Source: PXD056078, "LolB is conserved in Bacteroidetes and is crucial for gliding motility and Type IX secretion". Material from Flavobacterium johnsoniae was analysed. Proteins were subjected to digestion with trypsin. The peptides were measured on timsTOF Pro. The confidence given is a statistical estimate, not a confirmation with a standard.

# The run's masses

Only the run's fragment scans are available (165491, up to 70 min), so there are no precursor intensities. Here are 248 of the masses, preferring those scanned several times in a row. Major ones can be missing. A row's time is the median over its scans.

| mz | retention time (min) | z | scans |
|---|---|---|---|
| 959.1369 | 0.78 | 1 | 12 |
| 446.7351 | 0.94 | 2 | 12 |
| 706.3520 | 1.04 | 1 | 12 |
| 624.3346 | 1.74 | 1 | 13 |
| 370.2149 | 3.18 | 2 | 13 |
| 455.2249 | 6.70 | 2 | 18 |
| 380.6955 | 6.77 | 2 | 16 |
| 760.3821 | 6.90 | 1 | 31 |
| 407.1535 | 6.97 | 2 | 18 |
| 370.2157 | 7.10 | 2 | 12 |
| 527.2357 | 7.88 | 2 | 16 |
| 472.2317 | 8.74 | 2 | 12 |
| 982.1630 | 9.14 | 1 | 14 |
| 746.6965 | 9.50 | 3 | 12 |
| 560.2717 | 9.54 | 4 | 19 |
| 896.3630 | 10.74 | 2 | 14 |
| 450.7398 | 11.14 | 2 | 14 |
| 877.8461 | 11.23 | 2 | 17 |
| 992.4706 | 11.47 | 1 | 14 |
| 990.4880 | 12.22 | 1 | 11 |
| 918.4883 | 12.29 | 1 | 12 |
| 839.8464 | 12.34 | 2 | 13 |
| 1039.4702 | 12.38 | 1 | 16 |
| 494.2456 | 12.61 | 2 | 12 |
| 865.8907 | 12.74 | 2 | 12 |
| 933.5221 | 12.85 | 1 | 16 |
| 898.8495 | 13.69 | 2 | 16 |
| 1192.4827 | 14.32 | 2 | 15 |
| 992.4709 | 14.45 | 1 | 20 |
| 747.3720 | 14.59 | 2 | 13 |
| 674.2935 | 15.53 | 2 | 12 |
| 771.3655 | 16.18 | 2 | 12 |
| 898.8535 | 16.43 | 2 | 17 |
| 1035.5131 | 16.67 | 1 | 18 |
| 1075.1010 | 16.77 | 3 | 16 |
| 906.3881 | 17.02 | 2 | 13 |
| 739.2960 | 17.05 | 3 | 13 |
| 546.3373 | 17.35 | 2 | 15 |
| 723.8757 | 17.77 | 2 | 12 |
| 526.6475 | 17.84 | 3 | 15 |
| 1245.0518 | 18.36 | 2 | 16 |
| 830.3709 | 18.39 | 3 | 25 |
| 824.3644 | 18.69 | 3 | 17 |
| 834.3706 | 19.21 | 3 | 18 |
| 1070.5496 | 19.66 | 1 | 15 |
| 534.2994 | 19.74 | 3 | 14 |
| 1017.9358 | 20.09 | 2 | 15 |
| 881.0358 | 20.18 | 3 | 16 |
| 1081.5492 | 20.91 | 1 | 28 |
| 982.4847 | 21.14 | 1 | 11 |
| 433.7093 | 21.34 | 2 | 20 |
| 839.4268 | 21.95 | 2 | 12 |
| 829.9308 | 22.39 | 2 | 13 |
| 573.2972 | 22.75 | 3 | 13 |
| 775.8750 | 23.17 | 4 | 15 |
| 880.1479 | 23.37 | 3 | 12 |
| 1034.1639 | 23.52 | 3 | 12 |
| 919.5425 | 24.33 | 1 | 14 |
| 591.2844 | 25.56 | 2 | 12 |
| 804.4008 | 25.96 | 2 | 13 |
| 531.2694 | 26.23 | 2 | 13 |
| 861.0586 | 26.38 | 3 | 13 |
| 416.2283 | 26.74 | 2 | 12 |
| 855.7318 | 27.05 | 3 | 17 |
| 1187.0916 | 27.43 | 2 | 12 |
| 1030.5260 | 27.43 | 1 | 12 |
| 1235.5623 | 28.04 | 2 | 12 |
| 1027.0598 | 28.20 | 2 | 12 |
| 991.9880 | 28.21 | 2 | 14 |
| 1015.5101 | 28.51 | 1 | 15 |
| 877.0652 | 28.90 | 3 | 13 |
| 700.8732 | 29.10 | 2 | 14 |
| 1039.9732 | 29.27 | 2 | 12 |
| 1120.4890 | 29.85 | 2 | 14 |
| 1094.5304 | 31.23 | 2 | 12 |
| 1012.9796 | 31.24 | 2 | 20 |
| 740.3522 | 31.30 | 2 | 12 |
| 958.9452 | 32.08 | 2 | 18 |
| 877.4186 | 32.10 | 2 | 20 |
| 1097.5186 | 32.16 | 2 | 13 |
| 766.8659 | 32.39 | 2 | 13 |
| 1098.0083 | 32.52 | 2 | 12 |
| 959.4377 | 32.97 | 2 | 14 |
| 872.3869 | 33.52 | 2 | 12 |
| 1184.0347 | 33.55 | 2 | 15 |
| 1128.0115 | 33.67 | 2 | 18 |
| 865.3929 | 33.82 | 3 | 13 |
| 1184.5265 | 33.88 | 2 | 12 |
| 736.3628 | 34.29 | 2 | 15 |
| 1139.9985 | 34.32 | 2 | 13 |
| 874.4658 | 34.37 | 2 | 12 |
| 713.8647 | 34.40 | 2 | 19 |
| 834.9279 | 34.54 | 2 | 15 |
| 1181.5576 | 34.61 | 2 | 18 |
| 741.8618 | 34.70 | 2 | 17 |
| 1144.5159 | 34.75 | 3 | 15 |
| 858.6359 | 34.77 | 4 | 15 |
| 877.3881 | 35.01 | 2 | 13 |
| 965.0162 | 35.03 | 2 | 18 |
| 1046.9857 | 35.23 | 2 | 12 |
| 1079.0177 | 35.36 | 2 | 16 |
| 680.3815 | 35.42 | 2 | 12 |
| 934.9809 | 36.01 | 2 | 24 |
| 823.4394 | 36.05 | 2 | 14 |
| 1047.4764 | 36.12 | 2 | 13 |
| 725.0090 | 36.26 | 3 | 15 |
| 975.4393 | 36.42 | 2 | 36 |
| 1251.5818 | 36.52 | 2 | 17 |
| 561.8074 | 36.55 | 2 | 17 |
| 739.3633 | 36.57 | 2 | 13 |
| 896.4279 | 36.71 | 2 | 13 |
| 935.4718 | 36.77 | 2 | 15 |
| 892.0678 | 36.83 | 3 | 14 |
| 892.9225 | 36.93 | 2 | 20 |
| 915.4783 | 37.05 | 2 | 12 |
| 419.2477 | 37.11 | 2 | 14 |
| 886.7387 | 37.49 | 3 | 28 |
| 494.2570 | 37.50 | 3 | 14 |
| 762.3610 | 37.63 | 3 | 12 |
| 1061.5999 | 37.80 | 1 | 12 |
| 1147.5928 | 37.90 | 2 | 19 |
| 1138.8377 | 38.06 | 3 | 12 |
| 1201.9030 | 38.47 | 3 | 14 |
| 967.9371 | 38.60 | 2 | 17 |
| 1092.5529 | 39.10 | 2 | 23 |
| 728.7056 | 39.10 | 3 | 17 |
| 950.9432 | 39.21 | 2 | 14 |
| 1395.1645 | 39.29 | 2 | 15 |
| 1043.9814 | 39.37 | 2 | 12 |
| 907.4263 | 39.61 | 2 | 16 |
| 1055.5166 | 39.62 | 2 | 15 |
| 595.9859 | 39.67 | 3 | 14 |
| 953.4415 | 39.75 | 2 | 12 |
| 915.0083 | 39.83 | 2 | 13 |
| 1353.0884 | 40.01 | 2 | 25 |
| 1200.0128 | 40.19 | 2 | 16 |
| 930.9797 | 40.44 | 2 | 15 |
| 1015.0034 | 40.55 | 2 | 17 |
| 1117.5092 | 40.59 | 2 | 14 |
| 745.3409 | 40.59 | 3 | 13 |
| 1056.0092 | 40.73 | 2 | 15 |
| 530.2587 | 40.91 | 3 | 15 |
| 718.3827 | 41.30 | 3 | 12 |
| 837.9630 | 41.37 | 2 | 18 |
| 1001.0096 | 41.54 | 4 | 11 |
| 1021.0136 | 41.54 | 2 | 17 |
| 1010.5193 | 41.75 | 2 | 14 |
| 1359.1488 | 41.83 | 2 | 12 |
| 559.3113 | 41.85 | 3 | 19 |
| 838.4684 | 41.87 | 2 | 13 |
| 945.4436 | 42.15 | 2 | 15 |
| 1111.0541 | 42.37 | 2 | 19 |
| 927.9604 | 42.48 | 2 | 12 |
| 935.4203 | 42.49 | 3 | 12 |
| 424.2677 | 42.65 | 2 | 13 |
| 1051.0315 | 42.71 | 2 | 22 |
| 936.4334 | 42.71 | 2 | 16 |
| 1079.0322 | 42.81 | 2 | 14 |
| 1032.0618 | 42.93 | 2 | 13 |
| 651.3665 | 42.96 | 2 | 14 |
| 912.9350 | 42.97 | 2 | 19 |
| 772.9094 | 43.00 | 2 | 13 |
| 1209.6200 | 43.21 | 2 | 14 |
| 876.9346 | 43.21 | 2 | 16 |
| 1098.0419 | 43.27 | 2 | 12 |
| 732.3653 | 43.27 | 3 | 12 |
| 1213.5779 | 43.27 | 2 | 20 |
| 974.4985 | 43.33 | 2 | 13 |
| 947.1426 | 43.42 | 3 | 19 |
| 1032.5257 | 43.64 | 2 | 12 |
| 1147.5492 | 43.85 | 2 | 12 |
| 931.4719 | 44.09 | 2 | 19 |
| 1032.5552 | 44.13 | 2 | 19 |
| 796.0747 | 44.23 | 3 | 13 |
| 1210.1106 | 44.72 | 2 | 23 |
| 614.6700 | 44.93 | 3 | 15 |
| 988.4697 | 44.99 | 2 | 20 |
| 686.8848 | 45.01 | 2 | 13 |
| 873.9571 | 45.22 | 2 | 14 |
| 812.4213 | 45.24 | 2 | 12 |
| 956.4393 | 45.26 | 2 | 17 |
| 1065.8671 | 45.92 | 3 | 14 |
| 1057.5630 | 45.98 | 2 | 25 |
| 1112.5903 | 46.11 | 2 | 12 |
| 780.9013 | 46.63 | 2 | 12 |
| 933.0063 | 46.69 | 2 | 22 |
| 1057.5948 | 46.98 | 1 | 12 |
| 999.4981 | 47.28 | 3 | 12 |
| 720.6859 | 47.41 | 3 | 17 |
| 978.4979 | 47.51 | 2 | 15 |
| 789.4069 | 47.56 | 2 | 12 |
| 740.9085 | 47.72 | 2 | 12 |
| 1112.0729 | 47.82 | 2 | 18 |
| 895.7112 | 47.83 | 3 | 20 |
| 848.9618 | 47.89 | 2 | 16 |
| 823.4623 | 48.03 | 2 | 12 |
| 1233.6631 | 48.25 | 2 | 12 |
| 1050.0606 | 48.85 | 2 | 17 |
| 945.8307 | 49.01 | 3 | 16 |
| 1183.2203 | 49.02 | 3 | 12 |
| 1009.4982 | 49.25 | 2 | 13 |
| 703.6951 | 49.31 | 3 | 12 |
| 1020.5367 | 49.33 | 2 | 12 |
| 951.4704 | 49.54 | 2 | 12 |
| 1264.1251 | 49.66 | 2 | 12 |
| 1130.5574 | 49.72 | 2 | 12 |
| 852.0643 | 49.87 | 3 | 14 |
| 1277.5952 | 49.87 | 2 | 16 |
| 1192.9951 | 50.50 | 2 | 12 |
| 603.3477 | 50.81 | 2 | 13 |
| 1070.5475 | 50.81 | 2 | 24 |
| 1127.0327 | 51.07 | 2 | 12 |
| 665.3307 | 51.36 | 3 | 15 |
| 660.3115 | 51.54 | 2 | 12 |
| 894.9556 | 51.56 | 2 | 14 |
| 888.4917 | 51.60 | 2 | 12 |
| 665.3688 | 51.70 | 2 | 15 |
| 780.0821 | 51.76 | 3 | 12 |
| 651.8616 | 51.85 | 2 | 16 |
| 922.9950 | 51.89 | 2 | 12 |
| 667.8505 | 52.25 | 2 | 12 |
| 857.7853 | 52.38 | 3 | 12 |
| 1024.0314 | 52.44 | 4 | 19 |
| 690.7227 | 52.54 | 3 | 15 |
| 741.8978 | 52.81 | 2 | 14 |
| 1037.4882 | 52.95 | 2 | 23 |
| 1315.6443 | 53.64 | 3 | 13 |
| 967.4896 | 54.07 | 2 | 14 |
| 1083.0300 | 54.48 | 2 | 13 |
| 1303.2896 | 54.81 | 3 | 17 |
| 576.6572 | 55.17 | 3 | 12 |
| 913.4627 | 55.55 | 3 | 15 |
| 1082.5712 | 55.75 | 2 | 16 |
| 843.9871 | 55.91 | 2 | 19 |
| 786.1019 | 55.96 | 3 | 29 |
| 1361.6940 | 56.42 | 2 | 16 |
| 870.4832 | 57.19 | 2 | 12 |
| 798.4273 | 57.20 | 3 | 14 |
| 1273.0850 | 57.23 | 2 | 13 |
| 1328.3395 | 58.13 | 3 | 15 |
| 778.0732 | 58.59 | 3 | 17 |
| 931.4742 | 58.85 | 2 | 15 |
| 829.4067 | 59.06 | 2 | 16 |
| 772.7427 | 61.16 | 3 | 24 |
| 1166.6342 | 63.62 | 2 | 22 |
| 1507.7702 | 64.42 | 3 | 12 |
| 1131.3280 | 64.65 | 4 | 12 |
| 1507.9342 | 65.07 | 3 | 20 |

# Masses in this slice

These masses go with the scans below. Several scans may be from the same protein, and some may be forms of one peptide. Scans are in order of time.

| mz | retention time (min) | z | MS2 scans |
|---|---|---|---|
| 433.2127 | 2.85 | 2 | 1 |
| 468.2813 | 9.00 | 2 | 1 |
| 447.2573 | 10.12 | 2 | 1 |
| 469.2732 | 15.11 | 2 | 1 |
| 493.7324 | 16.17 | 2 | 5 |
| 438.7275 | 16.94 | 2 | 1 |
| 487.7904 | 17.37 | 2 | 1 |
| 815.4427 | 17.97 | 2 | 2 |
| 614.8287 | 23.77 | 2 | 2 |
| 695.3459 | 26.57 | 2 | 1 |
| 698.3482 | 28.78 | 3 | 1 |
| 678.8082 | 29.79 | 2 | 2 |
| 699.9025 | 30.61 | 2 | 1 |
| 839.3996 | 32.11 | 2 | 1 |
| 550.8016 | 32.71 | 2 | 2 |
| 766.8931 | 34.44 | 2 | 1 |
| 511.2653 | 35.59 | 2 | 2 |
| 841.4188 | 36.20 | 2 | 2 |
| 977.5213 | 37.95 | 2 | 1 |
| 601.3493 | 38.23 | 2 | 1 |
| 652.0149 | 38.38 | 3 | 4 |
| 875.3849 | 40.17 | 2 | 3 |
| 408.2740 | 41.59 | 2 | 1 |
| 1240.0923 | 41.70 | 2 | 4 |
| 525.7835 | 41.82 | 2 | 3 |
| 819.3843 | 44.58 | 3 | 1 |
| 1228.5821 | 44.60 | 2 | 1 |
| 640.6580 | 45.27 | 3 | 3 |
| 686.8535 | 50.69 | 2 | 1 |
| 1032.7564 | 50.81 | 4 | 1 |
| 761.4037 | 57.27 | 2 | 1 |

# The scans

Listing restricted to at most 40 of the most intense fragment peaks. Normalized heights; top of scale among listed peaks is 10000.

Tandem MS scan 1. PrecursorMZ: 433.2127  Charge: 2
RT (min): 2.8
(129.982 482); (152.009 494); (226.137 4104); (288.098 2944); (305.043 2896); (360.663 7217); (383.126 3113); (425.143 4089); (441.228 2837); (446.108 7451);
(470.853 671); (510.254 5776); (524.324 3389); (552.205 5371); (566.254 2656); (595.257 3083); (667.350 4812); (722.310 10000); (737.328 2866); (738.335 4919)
Marked peaks: no assignments
Call: not identified

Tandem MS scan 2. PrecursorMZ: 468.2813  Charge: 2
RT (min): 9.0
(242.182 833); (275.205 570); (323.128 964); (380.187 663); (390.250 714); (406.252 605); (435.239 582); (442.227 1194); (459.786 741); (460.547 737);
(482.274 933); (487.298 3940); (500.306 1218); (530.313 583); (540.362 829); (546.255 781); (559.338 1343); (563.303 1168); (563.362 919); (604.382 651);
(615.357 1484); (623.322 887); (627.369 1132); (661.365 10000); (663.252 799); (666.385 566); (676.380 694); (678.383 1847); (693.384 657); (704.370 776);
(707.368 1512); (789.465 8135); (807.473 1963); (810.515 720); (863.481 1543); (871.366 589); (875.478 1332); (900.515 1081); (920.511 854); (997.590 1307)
Marked peaks: no assignments
Call: not identified

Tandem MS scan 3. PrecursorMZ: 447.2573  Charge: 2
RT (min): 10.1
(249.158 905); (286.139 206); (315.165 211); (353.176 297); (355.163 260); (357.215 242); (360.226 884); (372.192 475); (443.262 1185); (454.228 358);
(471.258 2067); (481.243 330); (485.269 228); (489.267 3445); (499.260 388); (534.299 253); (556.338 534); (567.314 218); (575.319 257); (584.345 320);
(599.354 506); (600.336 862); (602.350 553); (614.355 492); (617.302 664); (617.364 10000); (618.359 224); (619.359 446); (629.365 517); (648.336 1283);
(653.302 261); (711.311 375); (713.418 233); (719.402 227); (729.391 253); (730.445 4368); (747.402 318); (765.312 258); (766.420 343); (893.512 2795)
Marked peaks:
360.226 y3 +NVK
489.267 y4 +E
617.364 y5 +K
730.445 y6 +L
534.299 b4
648.336 b5 +N
747.402 b6 +V
471.258 y4-H2O
599.354 y5-H2O
600.336 y5-NH3
713.418 y6-NH3
357.215 y6-NH3(2+)
729.391 b6-H2O
249.158 a2
893.512 prec
485.269 internal LKEN
Call: YLKENVK
Confidence: 99%
Alternatives: none in contention

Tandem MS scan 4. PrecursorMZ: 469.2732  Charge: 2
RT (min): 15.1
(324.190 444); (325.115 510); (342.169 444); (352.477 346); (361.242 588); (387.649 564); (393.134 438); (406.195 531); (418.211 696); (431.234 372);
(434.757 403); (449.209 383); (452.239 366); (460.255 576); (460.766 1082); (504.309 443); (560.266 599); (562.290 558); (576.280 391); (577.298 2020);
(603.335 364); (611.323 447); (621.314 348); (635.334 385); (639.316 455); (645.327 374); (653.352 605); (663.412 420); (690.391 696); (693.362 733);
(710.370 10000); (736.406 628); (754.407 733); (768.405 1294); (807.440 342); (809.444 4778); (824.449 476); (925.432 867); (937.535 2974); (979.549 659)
Marked peaks:
361.242 y3 +LTK
653.352 y5 +YE
710.370 y6 +G
809.444 y7 +V
577.298 b5
690.391 b6 +L
635.334 y5-H2O
431.234 b4-NH3
560.266 b5-NH3
460.766 prec-NH3(2+)
937.535 prec
406.195 internal YEL
Call: KVGYELTK
Confidence: 99%
Alternatives: none in contention

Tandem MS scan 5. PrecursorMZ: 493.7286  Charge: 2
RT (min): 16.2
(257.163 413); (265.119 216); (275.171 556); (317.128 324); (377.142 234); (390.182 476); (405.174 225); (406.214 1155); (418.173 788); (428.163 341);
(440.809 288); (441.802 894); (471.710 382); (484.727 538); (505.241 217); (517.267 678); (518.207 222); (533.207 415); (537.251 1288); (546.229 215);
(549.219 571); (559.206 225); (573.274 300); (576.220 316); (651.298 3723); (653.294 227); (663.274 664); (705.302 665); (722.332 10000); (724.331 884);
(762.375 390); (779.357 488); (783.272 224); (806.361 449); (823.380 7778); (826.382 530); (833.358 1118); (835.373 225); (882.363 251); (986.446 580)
Marked peaks:
275.171 y2 +QK
406.214 y3 +M
537.251 y4 +M
651.298 y5 +N
722.332 y6 +A
823.380 y7 +T
265.119 b2 +YT
257.163 y2-H2O
705.302 y6-NH3
806.361 y7-NH3
484.727 prec-H2O(2+)
986.446 prec
317.128 internal ANM
418.173 internal TANM
Call: YTANMMQK
Confidence: 99%
Alternatives: none in contention

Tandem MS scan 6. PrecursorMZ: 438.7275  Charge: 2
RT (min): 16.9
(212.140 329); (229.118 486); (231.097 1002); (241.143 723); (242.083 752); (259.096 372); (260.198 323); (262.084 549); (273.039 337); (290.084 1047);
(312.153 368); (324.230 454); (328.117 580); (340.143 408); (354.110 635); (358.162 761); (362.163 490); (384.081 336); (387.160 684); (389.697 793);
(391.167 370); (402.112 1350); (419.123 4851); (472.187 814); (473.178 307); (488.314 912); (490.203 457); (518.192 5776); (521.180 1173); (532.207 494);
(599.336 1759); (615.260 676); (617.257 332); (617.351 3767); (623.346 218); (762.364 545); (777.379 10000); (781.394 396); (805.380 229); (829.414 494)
Marked peaks:
260.198 y2 +IK
488.314 y4 +EV
617.351 y5 +E
777.379 y6 +C(+57.02)
518.192 b4
617.257 b5 +V
599.336 y5-H2O
229.118 internal EV
358.162 internal EEV
419.123 internal C(+57.02)EE
Call: VC(+57.02)EEVIK
Confidence: 99%
Alternatives: none in contention

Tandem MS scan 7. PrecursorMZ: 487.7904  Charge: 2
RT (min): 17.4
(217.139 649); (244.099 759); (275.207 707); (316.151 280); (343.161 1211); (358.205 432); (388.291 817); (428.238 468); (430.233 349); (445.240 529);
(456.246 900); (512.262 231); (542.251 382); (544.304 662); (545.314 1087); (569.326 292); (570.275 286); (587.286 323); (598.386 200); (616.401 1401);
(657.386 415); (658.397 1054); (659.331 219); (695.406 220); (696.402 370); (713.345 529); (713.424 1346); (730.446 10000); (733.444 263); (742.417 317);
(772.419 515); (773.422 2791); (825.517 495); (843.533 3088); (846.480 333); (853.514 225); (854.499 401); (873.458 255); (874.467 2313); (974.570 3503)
Marked peaks:
275.207 y2 +KK
388.291 y3 +I
616.401 y5 +EV
730.446 y6 +N
843.533 y7 +I
587.286 b5
598.386 y5-H2O
713.424 y6-NH3
825.517 y7-H2O
217.139 a2
974.570 prec
343.161 internal NEV
456.246 internal INEV
Call: MINEVIKK
Confidence: 99%
Alternatives: none in contention

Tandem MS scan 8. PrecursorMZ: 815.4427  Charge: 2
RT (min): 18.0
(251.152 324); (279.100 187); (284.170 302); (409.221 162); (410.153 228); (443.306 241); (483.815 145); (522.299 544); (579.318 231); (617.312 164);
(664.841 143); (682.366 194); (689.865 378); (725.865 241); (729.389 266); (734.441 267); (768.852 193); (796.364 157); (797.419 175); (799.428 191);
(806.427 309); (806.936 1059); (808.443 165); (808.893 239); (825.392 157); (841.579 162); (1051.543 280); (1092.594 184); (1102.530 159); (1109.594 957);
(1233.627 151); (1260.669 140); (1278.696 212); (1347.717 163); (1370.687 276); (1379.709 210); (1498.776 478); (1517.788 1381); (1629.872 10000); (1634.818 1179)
Marked peaks:
284.170 y2 +HK
734.441 y6
1051.543 y9 +TSE
1278.696 y12 +GIG
1379.709 y13 +T
251.152 b2 +IH
409.221 b4 +TG
522.299 b5 +I
579.318 b6 +G
1233.627 b12
617.312 b12(2+)
1260.669 y12-H2O
1498.776 y14-H2O
1102.530 b11-H2O
664.841 b13-H2O(2+)
806.427 prec-H2O(2+)
806.936 prec-NH3(2+)
1629.872 prec
Call: IHTGIGTSESHILHK
Confidence: 99%
Alternatives: none in contention

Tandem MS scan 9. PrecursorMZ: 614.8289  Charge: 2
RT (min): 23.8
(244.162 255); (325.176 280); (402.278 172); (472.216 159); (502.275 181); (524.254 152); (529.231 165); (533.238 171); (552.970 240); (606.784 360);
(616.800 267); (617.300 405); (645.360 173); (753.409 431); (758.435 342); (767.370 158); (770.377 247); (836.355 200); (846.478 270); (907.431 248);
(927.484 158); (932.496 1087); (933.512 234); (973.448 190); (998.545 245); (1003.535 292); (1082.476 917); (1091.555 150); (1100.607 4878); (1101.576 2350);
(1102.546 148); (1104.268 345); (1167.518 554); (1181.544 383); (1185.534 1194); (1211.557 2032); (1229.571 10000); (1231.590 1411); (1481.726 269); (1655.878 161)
Marked peaks:
402.278 y4
645.360 y6 +NE
758.435 y7 +I
932.496 y9 +SS
1003.535 y10 +A
502.275 y10(2+)
1100.607 y11 +P
Call: GAPASSINEAIAK
Confidence: 99%
Alternatives: none in contention

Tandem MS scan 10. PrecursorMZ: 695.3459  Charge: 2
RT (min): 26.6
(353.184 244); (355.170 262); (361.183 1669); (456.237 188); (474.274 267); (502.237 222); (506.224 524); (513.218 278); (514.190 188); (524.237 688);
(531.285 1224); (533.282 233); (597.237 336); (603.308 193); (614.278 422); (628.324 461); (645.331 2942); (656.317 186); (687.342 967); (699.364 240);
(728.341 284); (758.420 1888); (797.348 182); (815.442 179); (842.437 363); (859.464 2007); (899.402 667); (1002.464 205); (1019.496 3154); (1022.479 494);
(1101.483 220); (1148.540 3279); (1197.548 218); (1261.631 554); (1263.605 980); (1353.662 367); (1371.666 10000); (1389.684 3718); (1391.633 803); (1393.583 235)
Marked peaks:
361.183 y3 +GER
474.274 y4 +I
531.285 y5 +G
645.331 y6 +N
758.420 y7 +I
859.464 y8 +T
1019.496 y9 +C(+57.02)
1148.540 y10 +E
1261.631 y11 +I
842.437 y8-NH3
1002.464 y9-NH3
353.184 b3-H2O
513.218 b4-H2O
514.190 b4-NH3
728.341 b6-NH3
899.402 b8-NH3
1197.548 b11-H2O
1389.684 prec
Call: QIEC(+57.02)TINGIGER
Confidence: 99%
Alternatives: none in contention

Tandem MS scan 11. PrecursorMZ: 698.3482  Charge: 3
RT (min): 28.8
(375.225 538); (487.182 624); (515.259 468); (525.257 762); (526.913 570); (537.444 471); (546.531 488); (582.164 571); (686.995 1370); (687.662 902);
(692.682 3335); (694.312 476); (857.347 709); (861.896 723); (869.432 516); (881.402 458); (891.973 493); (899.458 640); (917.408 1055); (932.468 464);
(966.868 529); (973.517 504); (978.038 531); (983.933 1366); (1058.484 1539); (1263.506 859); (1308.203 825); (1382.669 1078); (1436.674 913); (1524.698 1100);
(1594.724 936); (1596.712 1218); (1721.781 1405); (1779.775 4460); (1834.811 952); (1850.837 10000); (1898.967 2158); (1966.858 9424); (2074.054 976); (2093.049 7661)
Marked peaks:
375.225 y3 +VEK
899.458 y16(2+)
1898.967 y17 +T
1382.669 b13-H2O
692.682 prec-NH3(3+)
Call: GHTVTIKDTQGDFNGFVEK
Confidence: 60%
Alternatives: none in contention

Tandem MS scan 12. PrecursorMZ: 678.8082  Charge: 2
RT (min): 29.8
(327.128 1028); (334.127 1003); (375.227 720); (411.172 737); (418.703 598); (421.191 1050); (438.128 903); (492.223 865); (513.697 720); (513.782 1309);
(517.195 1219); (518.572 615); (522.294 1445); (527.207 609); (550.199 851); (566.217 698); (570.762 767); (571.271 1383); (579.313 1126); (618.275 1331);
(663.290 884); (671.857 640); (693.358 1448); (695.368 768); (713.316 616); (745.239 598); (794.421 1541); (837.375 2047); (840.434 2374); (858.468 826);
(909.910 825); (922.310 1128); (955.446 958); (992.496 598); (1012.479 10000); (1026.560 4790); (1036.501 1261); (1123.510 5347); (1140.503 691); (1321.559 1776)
Marked peaks:
375.227 y3 +VEK
522.294 y4 +F
579.313 y5 +G
693.358 y6 +N
840.434 y7 +F
955.446 y8 +D
1012.479 y9 +G
570.762 y10(2+) +Q
517.195 b5
1123.510 y10-NH3
327.128 b3-H2O
Call: DTQGDFNGFVEK
Confidence: 99%
Alternatives: none in contention

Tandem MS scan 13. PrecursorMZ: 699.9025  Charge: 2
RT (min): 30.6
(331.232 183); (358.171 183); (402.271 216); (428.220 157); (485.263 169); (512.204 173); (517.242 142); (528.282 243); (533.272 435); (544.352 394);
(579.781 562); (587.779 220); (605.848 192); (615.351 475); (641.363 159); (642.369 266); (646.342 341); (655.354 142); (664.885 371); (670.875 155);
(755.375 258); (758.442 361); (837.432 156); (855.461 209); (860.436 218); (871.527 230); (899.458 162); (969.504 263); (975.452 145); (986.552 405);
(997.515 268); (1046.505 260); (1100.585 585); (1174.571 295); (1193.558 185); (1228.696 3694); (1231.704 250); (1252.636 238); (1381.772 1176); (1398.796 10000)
Marked peaks:
331.232 y3 +ALK
402.271 y4 +A
544.352 y6 +AA
758.442 y8 +DV
871.527 y9 +I
986.552 y10 +D
1100.585 y11 +N
1228.696 y12 +K
528.282 b5
641.363 b6 +I
855.461 b8 +DV
997.515 b10 +AA
485.263 y10-NH3(2+)
605.848 y12-H2O(2+)
837.432 b8-H2O
1398.796 prec
358.171 internal KND
Call: AVKNDIDVAAAALK
Confidence: 99%
Alternatives: none in contention

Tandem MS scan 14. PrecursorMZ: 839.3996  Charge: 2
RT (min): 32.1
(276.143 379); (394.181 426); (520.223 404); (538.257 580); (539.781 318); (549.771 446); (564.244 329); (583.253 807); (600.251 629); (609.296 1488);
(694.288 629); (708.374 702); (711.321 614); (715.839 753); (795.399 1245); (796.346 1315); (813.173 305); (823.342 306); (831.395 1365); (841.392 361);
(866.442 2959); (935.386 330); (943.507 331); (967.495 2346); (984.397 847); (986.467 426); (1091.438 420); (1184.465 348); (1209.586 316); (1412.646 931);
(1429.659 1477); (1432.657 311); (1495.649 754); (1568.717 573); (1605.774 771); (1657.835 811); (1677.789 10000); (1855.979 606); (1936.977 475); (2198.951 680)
Marked peaks:
538.257 y4
609.296 y5 +A
708.374 y6 +V
795.399 y7 +S
866.442 y8 +A
967.495 y9 +T
1209.586 y11 +NQ
1429.659 y13 +YG
583.253 b5
711.321 b6 +Q
1412.646 y13-NH3
394.181 b3-H2O
694.288 b6-NH3
1677.789 prec
Call: FTYGNQTASVAEFSR
Confidence: 99%
Alternatives: none in contention

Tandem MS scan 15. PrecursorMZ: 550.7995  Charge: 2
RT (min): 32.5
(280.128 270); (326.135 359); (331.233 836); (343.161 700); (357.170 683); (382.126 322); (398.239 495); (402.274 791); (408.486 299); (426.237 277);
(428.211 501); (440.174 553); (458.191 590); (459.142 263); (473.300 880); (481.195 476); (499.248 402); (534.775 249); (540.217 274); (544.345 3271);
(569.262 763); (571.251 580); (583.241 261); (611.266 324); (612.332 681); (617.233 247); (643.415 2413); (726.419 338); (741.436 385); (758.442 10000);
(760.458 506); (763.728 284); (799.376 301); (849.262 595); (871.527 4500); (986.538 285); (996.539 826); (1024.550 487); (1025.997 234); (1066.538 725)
Relative to scan 13, the neutral mass is about 298.21 Da lighter. Shared peaks include scan 13's y3, y4, y6, y8, y9 and y10. Moved by the same mass: scan 13's b6 to 343.161 (b3 here).
Marked peaks:
331.233 y3 +ALK
402.274 y4 +A
473.300 y5 +A
544.345 y6 +A
643.415 y7 +V
758.442 y8 +D
871.527 y9 +I
986.538 y10 +D
343.161 b3 +NDI
458.191 b4 +D
326.135 b3-NH3
440.174 b4-H2O
611.266 b6-NH3
Call: NDIDVAAAALK
Confidence: 99%
Alternatives: none in contention

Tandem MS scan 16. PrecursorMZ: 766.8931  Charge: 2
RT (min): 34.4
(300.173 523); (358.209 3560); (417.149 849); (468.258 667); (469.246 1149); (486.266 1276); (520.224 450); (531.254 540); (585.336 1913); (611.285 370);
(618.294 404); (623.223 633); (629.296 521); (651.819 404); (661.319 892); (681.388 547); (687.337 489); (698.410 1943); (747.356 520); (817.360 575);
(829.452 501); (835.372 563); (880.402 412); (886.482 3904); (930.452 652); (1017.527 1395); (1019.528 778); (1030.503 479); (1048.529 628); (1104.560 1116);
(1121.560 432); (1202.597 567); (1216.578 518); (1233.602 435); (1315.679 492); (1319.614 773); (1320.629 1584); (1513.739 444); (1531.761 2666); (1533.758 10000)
Marked peaks:
358.209 y3 +PNK
486.266 y4 +Q
585.336 y5 +V
698.410 y6 +I
829.452 y7 +M
886.482 y8 +G
1017.527 y9 +M
1104.560 y10 +S
1233.602 y11 +E
1320.629 y12 +S
835.372 b8
468.258 y4-H2O
469.246 y4-NH3
681.388 y6-NH3
1216.578 y11-NH3
651.819 y12-H2O(2+)
629.296 b6-H2O
817.360 b8-H2O
930.452 b9-H2O
Call: LVSESMGMIVQPNK
Confidence: 99%
Alternatives: none in contention

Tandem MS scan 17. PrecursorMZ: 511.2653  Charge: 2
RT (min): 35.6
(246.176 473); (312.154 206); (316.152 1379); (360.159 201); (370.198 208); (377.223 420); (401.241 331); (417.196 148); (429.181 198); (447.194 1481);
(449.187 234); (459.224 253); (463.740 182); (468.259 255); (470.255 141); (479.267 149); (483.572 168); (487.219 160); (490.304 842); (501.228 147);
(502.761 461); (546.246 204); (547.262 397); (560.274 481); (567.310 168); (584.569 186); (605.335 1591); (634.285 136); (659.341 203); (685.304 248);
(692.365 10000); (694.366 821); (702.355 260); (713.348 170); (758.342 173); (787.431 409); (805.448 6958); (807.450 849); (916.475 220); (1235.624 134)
Marked peaks:
377.223 y3 +MVK
490.304 y4 +I
605.335 y5 +D
692.365 y6 +S
805.448 y7 +L
417.196 b4
787.431 y7-H2O
312.154 b3-H2O
758.342 b7-H2O
502.761 prec-NH3(2+)
316.152 internal LSD
360.159 internal DIM
447.194 internal SDIM
459.224 internal DIMV
Call: DTLSDIMVK
Confidence: 99%
Alternatives: none in contention

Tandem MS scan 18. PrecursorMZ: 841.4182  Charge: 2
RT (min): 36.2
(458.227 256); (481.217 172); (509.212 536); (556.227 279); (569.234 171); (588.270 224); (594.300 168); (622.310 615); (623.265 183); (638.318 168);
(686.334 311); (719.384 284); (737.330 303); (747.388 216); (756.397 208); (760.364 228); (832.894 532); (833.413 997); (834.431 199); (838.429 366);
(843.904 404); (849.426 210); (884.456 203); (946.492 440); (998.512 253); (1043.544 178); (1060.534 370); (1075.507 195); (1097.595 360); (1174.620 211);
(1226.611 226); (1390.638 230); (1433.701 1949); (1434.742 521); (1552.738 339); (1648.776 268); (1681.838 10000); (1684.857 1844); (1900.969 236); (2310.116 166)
Marked peaks:
833.413 y7
946.492 y8 +L
1060.534 y9 +N
509.212 b4
849.426 b7 +LNL
481.217 a4
832.894 prec-NH3(2+)
1681.838 prec
Call: (-17.03)-QHPYLNLDTNINTR
Confidence: 90%
Alternatives: none in contention

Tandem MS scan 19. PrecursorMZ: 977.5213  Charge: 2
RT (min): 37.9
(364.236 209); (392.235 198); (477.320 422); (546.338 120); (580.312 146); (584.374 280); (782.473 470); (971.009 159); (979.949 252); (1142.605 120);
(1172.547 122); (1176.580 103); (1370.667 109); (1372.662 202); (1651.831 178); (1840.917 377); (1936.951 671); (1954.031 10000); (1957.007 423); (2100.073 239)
Marked peaks:
584.374 y6
782.473 y8 +PT
1840.917 y17
364.236 b3 +IHL
477.320 b4 +L
1172.547 b10
1370.667 b12 +PT
1651.831 b15 +PAL
1372.662 y13-H2O
546.338 b5-H2O
1954.031 prec
Call: IHLLSESDNYPTPALVGK
Confidence: 90%
Alternatives: none in contention

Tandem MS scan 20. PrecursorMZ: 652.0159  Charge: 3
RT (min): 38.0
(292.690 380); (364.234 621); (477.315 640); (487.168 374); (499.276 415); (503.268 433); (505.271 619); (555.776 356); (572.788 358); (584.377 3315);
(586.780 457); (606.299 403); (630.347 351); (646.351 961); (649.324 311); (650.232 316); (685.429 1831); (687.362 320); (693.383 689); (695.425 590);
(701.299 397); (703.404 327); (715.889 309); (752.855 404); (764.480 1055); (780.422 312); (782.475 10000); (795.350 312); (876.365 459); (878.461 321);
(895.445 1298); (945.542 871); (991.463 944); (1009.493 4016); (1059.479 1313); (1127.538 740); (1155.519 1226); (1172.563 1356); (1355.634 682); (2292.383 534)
The same neutral mass as scan 19, in a different charge state and at about the same time. Shared peaks include that scan's b3, b4, b10, y6 and y8.
Marked peaks:
584.377 y6
292.690 y6(2+)
685.429 y7 +T
782.475 y8 +P
945.542 y9 +Y
364.234 b3 +IHL
477.315 b4 +L
693.383 b6 +SE
780.422 b7 +S
895.445 b8 +D
1009.493 b9 +N
1172.563 b10 +Y
586.780 b10(2+)
764.480 y8-H2O
1155.519 b10-NH3
646.351 prec-NH3(3+)
Call: IHLLSESDNYPTPALVGK
Confidence: 99%
Alternatives: none in contention

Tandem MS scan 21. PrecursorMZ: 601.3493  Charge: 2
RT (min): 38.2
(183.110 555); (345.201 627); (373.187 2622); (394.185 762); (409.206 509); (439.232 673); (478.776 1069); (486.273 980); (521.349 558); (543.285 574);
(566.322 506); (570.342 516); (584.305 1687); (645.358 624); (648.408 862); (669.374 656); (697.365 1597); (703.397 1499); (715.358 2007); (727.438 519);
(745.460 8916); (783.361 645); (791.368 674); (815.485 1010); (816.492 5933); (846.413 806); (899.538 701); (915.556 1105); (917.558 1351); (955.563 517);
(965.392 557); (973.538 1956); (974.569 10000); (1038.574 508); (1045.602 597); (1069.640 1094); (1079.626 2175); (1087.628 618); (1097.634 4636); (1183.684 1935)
Marked peaks:
648.408 y5
745.460 y6 +P
816.492 y7 +A
974.569 y9 +GT
899.538 y8-H2O
478.776 y9-H2O(2+)
1069.640 y10-H2O
439.232 b5-H2O
1038.574 b10-NH3
373.187 internal PQF
486.273 internal PQFI
Call: NLGTAPQFIIK
Confidence: 99%
Alternatives: none in contention

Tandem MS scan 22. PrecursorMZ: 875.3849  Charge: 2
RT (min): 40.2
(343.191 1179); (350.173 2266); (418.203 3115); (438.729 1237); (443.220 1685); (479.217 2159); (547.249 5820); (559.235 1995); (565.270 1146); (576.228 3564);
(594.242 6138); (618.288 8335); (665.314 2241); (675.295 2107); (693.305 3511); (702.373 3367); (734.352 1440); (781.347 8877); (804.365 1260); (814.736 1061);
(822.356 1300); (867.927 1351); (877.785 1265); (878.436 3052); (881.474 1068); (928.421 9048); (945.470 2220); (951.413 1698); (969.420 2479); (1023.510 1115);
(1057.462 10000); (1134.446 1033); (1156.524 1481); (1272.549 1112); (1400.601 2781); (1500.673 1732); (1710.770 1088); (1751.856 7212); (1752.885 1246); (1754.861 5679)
Marked peaks:
418.203 y4
547.249 y5 +E
618.288 y6 +A
781.347 y7 +Y
928.421 y8 +F
1057.462 y9 +E
1156.524 y10 +V
1400.601 y12 +ED
350.173 b3 +SYV
479.217 b4 +E
594.242 b5 +D
693.305 b6 +V
822.356 b7 +E
969.420 b8 +F
576.228 b5-H2O
675.295 b6-H2O
951.413 b8-H2O
665.314 a6
Call: SYVEDVEFYAEDAGR
Confidence: 99%
Alternatives: none in contention

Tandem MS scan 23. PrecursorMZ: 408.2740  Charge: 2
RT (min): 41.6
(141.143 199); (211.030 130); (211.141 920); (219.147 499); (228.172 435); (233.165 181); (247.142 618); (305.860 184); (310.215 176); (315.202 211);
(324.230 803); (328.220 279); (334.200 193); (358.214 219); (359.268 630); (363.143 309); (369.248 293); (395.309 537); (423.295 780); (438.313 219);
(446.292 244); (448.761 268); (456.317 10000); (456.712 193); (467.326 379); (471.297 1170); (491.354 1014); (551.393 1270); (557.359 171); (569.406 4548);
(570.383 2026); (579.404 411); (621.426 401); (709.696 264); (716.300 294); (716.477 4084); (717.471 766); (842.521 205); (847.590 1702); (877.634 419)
Marked peaks:
359.268 y3 +LVK
456.317 y4 +P
569.406 y5 +L
716.477 y6 +F
247.142 b2 +VF
228.172 y2-H2O
438.313 y4-H2O
219.147 a2
310.215 internal PLV
324.230 internal LPL
358.214 internal FLP
471.297 internal FLPL
Call: VFLPLVK
Confidence: 99%
Alternatives: none in contention

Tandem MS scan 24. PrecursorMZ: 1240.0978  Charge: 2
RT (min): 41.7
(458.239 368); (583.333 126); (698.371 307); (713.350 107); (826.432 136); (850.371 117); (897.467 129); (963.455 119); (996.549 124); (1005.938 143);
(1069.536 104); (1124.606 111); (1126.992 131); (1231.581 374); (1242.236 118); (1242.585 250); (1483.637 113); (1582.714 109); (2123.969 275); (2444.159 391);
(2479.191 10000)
Marked peaks:
458.239 y4
850.371 y7 +DYN
963.455 y8 +L
1483.637 y12
1582.714 y13 +V
1005.938 y18(2+)
2123.969 y19 +I
1126.992 y20(2+) +E
698.371 b6
826.432 b8 +GA
897.467 b9 +A
996.549 b10 +V
1124.606 b11 +Q
1231.581 prec-NH3(2+)
2479.191 prec
Call: LLEINDGAAVQNYDLDYNPDAR
Confidence: 99%
Alternatives: none in contention

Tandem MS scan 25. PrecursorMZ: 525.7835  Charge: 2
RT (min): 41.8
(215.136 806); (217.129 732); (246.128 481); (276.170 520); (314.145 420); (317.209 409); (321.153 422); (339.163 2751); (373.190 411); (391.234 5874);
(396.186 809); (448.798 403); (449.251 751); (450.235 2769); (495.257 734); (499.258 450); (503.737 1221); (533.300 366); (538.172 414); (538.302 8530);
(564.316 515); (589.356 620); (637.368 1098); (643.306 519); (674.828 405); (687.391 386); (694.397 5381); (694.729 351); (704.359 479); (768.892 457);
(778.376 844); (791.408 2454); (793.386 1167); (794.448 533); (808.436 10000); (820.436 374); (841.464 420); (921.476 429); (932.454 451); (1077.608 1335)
Marked peaks:
391.234 y3 +PFK
538.302 y4 +F
637.368 y5 +V
694.397 y6 +G
808.436 y7 +N
276.170 y2-H2O
791.408 y7-NH3
339.163 b3-H2O
396.186 b4-H2O
495.257 b5-H2O
643.306 b6-NH3
215.136 a2
Call: ELNGVFPFK
Confidence: 99%
Alternatives: none in contention

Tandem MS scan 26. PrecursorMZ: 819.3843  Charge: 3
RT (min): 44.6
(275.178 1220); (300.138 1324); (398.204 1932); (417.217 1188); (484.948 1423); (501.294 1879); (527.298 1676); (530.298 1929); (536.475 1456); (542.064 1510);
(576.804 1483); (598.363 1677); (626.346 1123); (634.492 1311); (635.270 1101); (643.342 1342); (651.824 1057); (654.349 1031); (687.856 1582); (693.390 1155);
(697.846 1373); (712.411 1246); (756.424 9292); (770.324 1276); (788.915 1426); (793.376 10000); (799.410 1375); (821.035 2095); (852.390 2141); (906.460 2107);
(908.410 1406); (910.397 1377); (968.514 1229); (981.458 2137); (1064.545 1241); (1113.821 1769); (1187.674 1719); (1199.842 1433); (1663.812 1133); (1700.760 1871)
Marked peaks:
793.376 y7
906.460 y8 +L
1700.760 y15
643.342 b7
756.424 b8 +I
968.514 b10 +PD
1663.812 b16
635.270 y11-NH3(2+)
398.204 b5-H2O
Call: SGATVLNIPDTTGYC(+57.02)LPEEYGAK
Confidence: 60%
Alternatives: none in contention

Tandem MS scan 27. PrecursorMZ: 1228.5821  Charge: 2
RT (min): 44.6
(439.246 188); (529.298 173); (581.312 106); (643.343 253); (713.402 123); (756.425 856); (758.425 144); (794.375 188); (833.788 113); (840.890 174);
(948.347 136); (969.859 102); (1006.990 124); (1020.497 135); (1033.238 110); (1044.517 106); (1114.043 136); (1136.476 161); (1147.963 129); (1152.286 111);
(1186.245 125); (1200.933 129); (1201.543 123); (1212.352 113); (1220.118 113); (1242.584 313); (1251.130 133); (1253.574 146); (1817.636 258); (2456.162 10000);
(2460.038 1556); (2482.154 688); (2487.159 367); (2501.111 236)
Marked peaks:
529.298 b6
643.343 b7 +N
756.425 b8 +I
2456.162 prec
Call: SGATVLNIPDTTGYC(+57.02)LPEEYGAK
Confidence: 60%
Alternatives: none in contention

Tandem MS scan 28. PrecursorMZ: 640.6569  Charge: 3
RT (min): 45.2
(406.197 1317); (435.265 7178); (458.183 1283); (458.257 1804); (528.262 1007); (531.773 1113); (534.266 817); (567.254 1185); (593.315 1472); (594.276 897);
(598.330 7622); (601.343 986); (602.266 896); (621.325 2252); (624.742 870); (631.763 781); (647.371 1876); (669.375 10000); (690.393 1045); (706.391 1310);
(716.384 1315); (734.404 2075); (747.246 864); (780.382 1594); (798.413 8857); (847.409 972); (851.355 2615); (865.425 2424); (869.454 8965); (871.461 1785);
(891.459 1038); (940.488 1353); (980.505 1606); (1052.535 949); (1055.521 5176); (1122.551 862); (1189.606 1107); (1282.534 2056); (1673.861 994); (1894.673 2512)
Marked peaks: no assignments
Call: no peptide assigned

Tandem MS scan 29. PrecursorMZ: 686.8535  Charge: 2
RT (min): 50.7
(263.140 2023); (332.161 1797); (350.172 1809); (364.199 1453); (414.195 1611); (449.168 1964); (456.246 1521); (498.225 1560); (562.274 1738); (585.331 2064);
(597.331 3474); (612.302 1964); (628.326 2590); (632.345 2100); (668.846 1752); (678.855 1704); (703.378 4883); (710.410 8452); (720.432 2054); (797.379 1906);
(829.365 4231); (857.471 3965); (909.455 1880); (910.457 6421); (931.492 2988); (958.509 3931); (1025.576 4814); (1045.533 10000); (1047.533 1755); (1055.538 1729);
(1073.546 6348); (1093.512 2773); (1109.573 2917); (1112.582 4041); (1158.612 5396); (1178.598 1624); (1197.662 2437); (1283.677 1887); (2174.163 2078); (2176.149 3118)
Marked peaks:
597.331 y5
710.410 y6 +I
857.471 y7 +F
958.509 y8 +T
1073.546 y9 +D
1055.538 y9-H2O
1283.677 y11-H2O
498.225 b5-H2O
Call: ADIDTFISYISK
Confidence: 90%
Alternatives: none in contention
Likely co-fragmented peptide: VYSILSFGWSGR, 2+, precursor 686.35. Ions: b2 263.140, b3 350.172, y5 562.274, y8 909.455, y10 1109.573

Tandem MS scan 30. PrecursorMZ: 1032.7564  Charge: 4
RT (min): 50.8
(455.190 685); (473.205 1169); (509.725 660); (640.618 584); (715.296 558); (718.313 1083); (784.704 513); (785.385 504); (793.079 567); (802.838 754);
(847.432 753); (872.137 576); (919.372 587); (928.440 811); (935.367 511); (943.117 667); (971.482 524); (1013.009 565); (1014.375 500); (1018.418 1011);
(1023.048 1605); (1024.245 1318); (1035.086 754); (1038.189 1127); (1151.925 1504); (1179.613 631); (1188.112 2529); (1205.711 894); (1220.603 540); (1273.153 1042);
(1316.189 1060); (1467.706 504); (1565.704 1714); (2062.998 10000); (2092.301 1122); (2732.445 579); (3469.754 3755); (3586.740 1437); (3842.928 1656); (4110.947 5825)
Marked peaks: no assignments
Call: unknown

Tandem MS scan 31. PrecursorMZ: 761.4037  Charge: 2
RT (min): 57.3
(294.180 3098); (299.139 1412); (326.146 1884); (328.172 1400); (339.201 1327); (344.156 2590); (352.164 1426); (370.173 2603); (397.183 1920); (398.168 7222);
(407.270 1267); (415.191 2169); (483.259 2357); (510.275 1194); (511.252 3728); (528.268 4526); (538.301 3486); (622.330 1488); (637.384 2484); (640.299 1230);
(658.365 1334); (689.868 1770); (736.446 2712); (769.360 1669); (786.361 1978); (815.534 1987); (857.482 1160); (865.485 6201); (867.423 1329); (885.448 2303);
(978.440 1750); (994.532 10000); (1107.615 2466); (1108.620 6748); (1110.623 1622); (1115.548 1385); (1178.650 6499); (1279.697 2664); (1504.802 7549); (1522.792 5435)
Marked peaks:
294.180 y2 +FK
407.270 y3 +I
538.301 y4 +M
637.384 y5 +V
736.446 y6 +V
865.485 y7 +E
994.532 y8 +E
1107.615 y9 +L
1178.650 y10 +A
1279.697 y11 +T
344.156 b4
415.191 b5 +A
528.268 b6 +L
786.361 b8 +EE
885.448 b9 +V
1115.548 b11 +VM
326.146 b4-H2O
397.183 b5-H2O
398.168 b5-NH3
510.275 b6-H2O
511.252 b6-NH3
640.299 b7-NH3
867.423 b9-H2O
Call: AGNTALEEVVMIFK
Confidence: 99%
Alternatives: none in contention

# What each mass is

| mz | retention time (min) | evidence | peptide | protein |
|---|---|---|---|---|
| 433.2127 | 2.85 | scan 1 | unknown | - |
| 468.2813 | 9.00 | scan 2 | unknown | - |
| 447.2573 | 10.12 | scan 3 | YLKENVK | 2-isopropylmalate synthase (A0A1M5ST16) |
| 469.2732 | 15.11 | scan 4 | KVGYELTK | 2-isopropylmalate synthase (A0A1M5ST16) |
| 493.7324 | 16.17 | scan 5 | YTANMMQK | DUF4199 domain-containing protein (A0A1M5KIG0) |
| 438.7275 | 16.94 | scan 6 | VC(+57.02)EEVIK | 2-isopropylmalate synthase (A0A1M5ST16) |
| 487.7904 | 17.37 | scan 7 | MINEVIKK | DUF4199 domain-containing protein (A0A1M5KIG0) |
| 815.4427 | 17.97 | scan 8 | IHTGIGTSESHILHK | 2-isopropylmalate synthase (A0A1M5ST16) |
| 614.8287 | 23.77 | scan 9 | GAPASSINEAIAK | DUF4199 domain-containing protein (A0A1M5KIG0) |
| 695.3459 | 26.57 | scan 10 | QIEC(+57.02)TINGIGER | 2-isopropylmalate synthase (A0A1M5ST16) |
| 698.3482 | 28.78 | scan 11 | GHTVTIKDTQGDFNGFVEK (uncertain) | Uncharacterized protein (A0A1M5IAA4), if the peptide is right |
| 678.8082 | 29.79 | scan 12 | DTQGDFNGFVEK | Uncharacterized protein (A0A1M5IAA4) |
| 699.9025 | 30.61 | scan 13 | AVKNDIDVAAAALK | 2-isopropylmalate synthase (A0A1M5ST16) |
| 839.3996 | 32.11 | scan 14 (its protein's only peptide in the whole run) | FTYGNQTASVAEFSR | FecR family protein (A0A1M5KM28) (rests on one peptide) |
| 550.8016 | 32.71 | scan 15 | NDIDVAAAALK | 2-isopropylmalate synthase (A0A1M5ST16) |
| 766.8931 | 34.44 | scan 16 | LVSESMGMIVQPNK | 2-isopropylmalate synthase (A0A1M5ST16) |
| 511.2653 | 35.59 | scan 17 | DTLSDIMVK | DUF4199 domain-containing protein (A0A1M5KIG0) |
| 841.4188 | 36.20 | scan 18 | (-17.03)-QHPYLNLDTNINTR | 2-isopropylmalate synthase (A0A1M5ST16) |
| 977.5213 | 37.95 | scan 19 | IHLLSESDNYPTPALVGK | Hypothetical lipoprotein (A5FFW4) |
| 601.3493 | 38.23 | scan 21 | NLGTAPQFIIK | DUF1569 domain-containing protein (A0A1M5V3F1) |
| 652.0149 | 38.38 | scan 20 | IHLLSESDNYPTPALVGK | Hypothetical lipoprotein (A5FFW4) |
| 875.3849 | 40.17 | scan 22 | SYVEDVEFYAEDAGR | 2-isopropylmalate synthase (A0A1M5ST16) |
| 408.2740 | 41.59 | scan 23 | VFLPLVK | Uncharacterized protein (A0A1M5IAA4) |
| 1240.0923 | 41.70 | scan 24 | LLEINDGAAVQNYDLDYNPDAR | Hypothetical lipoprotein (A5FFW4) |
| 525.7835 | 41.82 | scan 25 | ELNGVFPFK | DUF4199 domain-containing protein (A0A1M5KIG0) |
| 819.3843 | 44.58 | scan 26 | SGATVLNIPDTTGYC(+57.02)LPEEYGAK (uncertain) | 2-isopropylmalate synthase (A0A1M5ST16), if the peptide is right |
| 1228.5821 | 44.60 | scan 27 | SGATVLNIPDTTGYC(+57.02)LPEEYGAK (uncertain) | 2-isopropylmalate synthase (A0A1M5ST16), if the peptide is right |
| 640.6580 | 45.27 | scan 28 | unknown | - |
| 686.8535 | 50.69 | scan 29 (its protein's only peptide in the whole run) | ADIDTFISYISK | DNA-(Apurinic or apyrimidinic site) lyase /endonuclease III (A0A1M6TE52) (rests on one peptide) |
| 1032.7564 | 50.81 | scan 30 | unknown | - |
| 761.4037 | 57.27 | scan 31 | AGNTALEEVVMIFK | 2-isopropylmalate synthase (A0A1M5ST16) |

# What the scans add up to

- Scans 3, 4, 6, 8, 10, 13, 15, 16, 18, 22 and 31: 11 peptides of 2-isopropylmalate synthase (SAMN05444388_110121, A0A1M5ST16). These scans cover residues 77-90, 97-111, 132-146, 155-161, 187-193, 225-264, 272-285 and 343-350 of its 391 residues. Scans 26 and 27 may belong here too.
- Scans 5, 7, 9, 17 and 25: 5 peptides of DUF4199 domain-containing protein (SAMN05444388_10391, A0A1M5KIG0). These scans cover residues 1-8, 63-71, 105-121 and 123-135 of its 176 residues.
- Scans 12 and 23: 2 peptides of Uncharacterized protein (SAMN05444388_10213, A0A1M5IAA4). These scans cover residues 14-25 and 55-61 of its 110 residues. Scan 11 may belong here too.
- Scans 19, 20 and 24: 2 peptides of Hypothetical lipoprotein (Fjoh_2891, A5FFW4). These scans cover residues 118-135 and 198-219 of its 447 residues.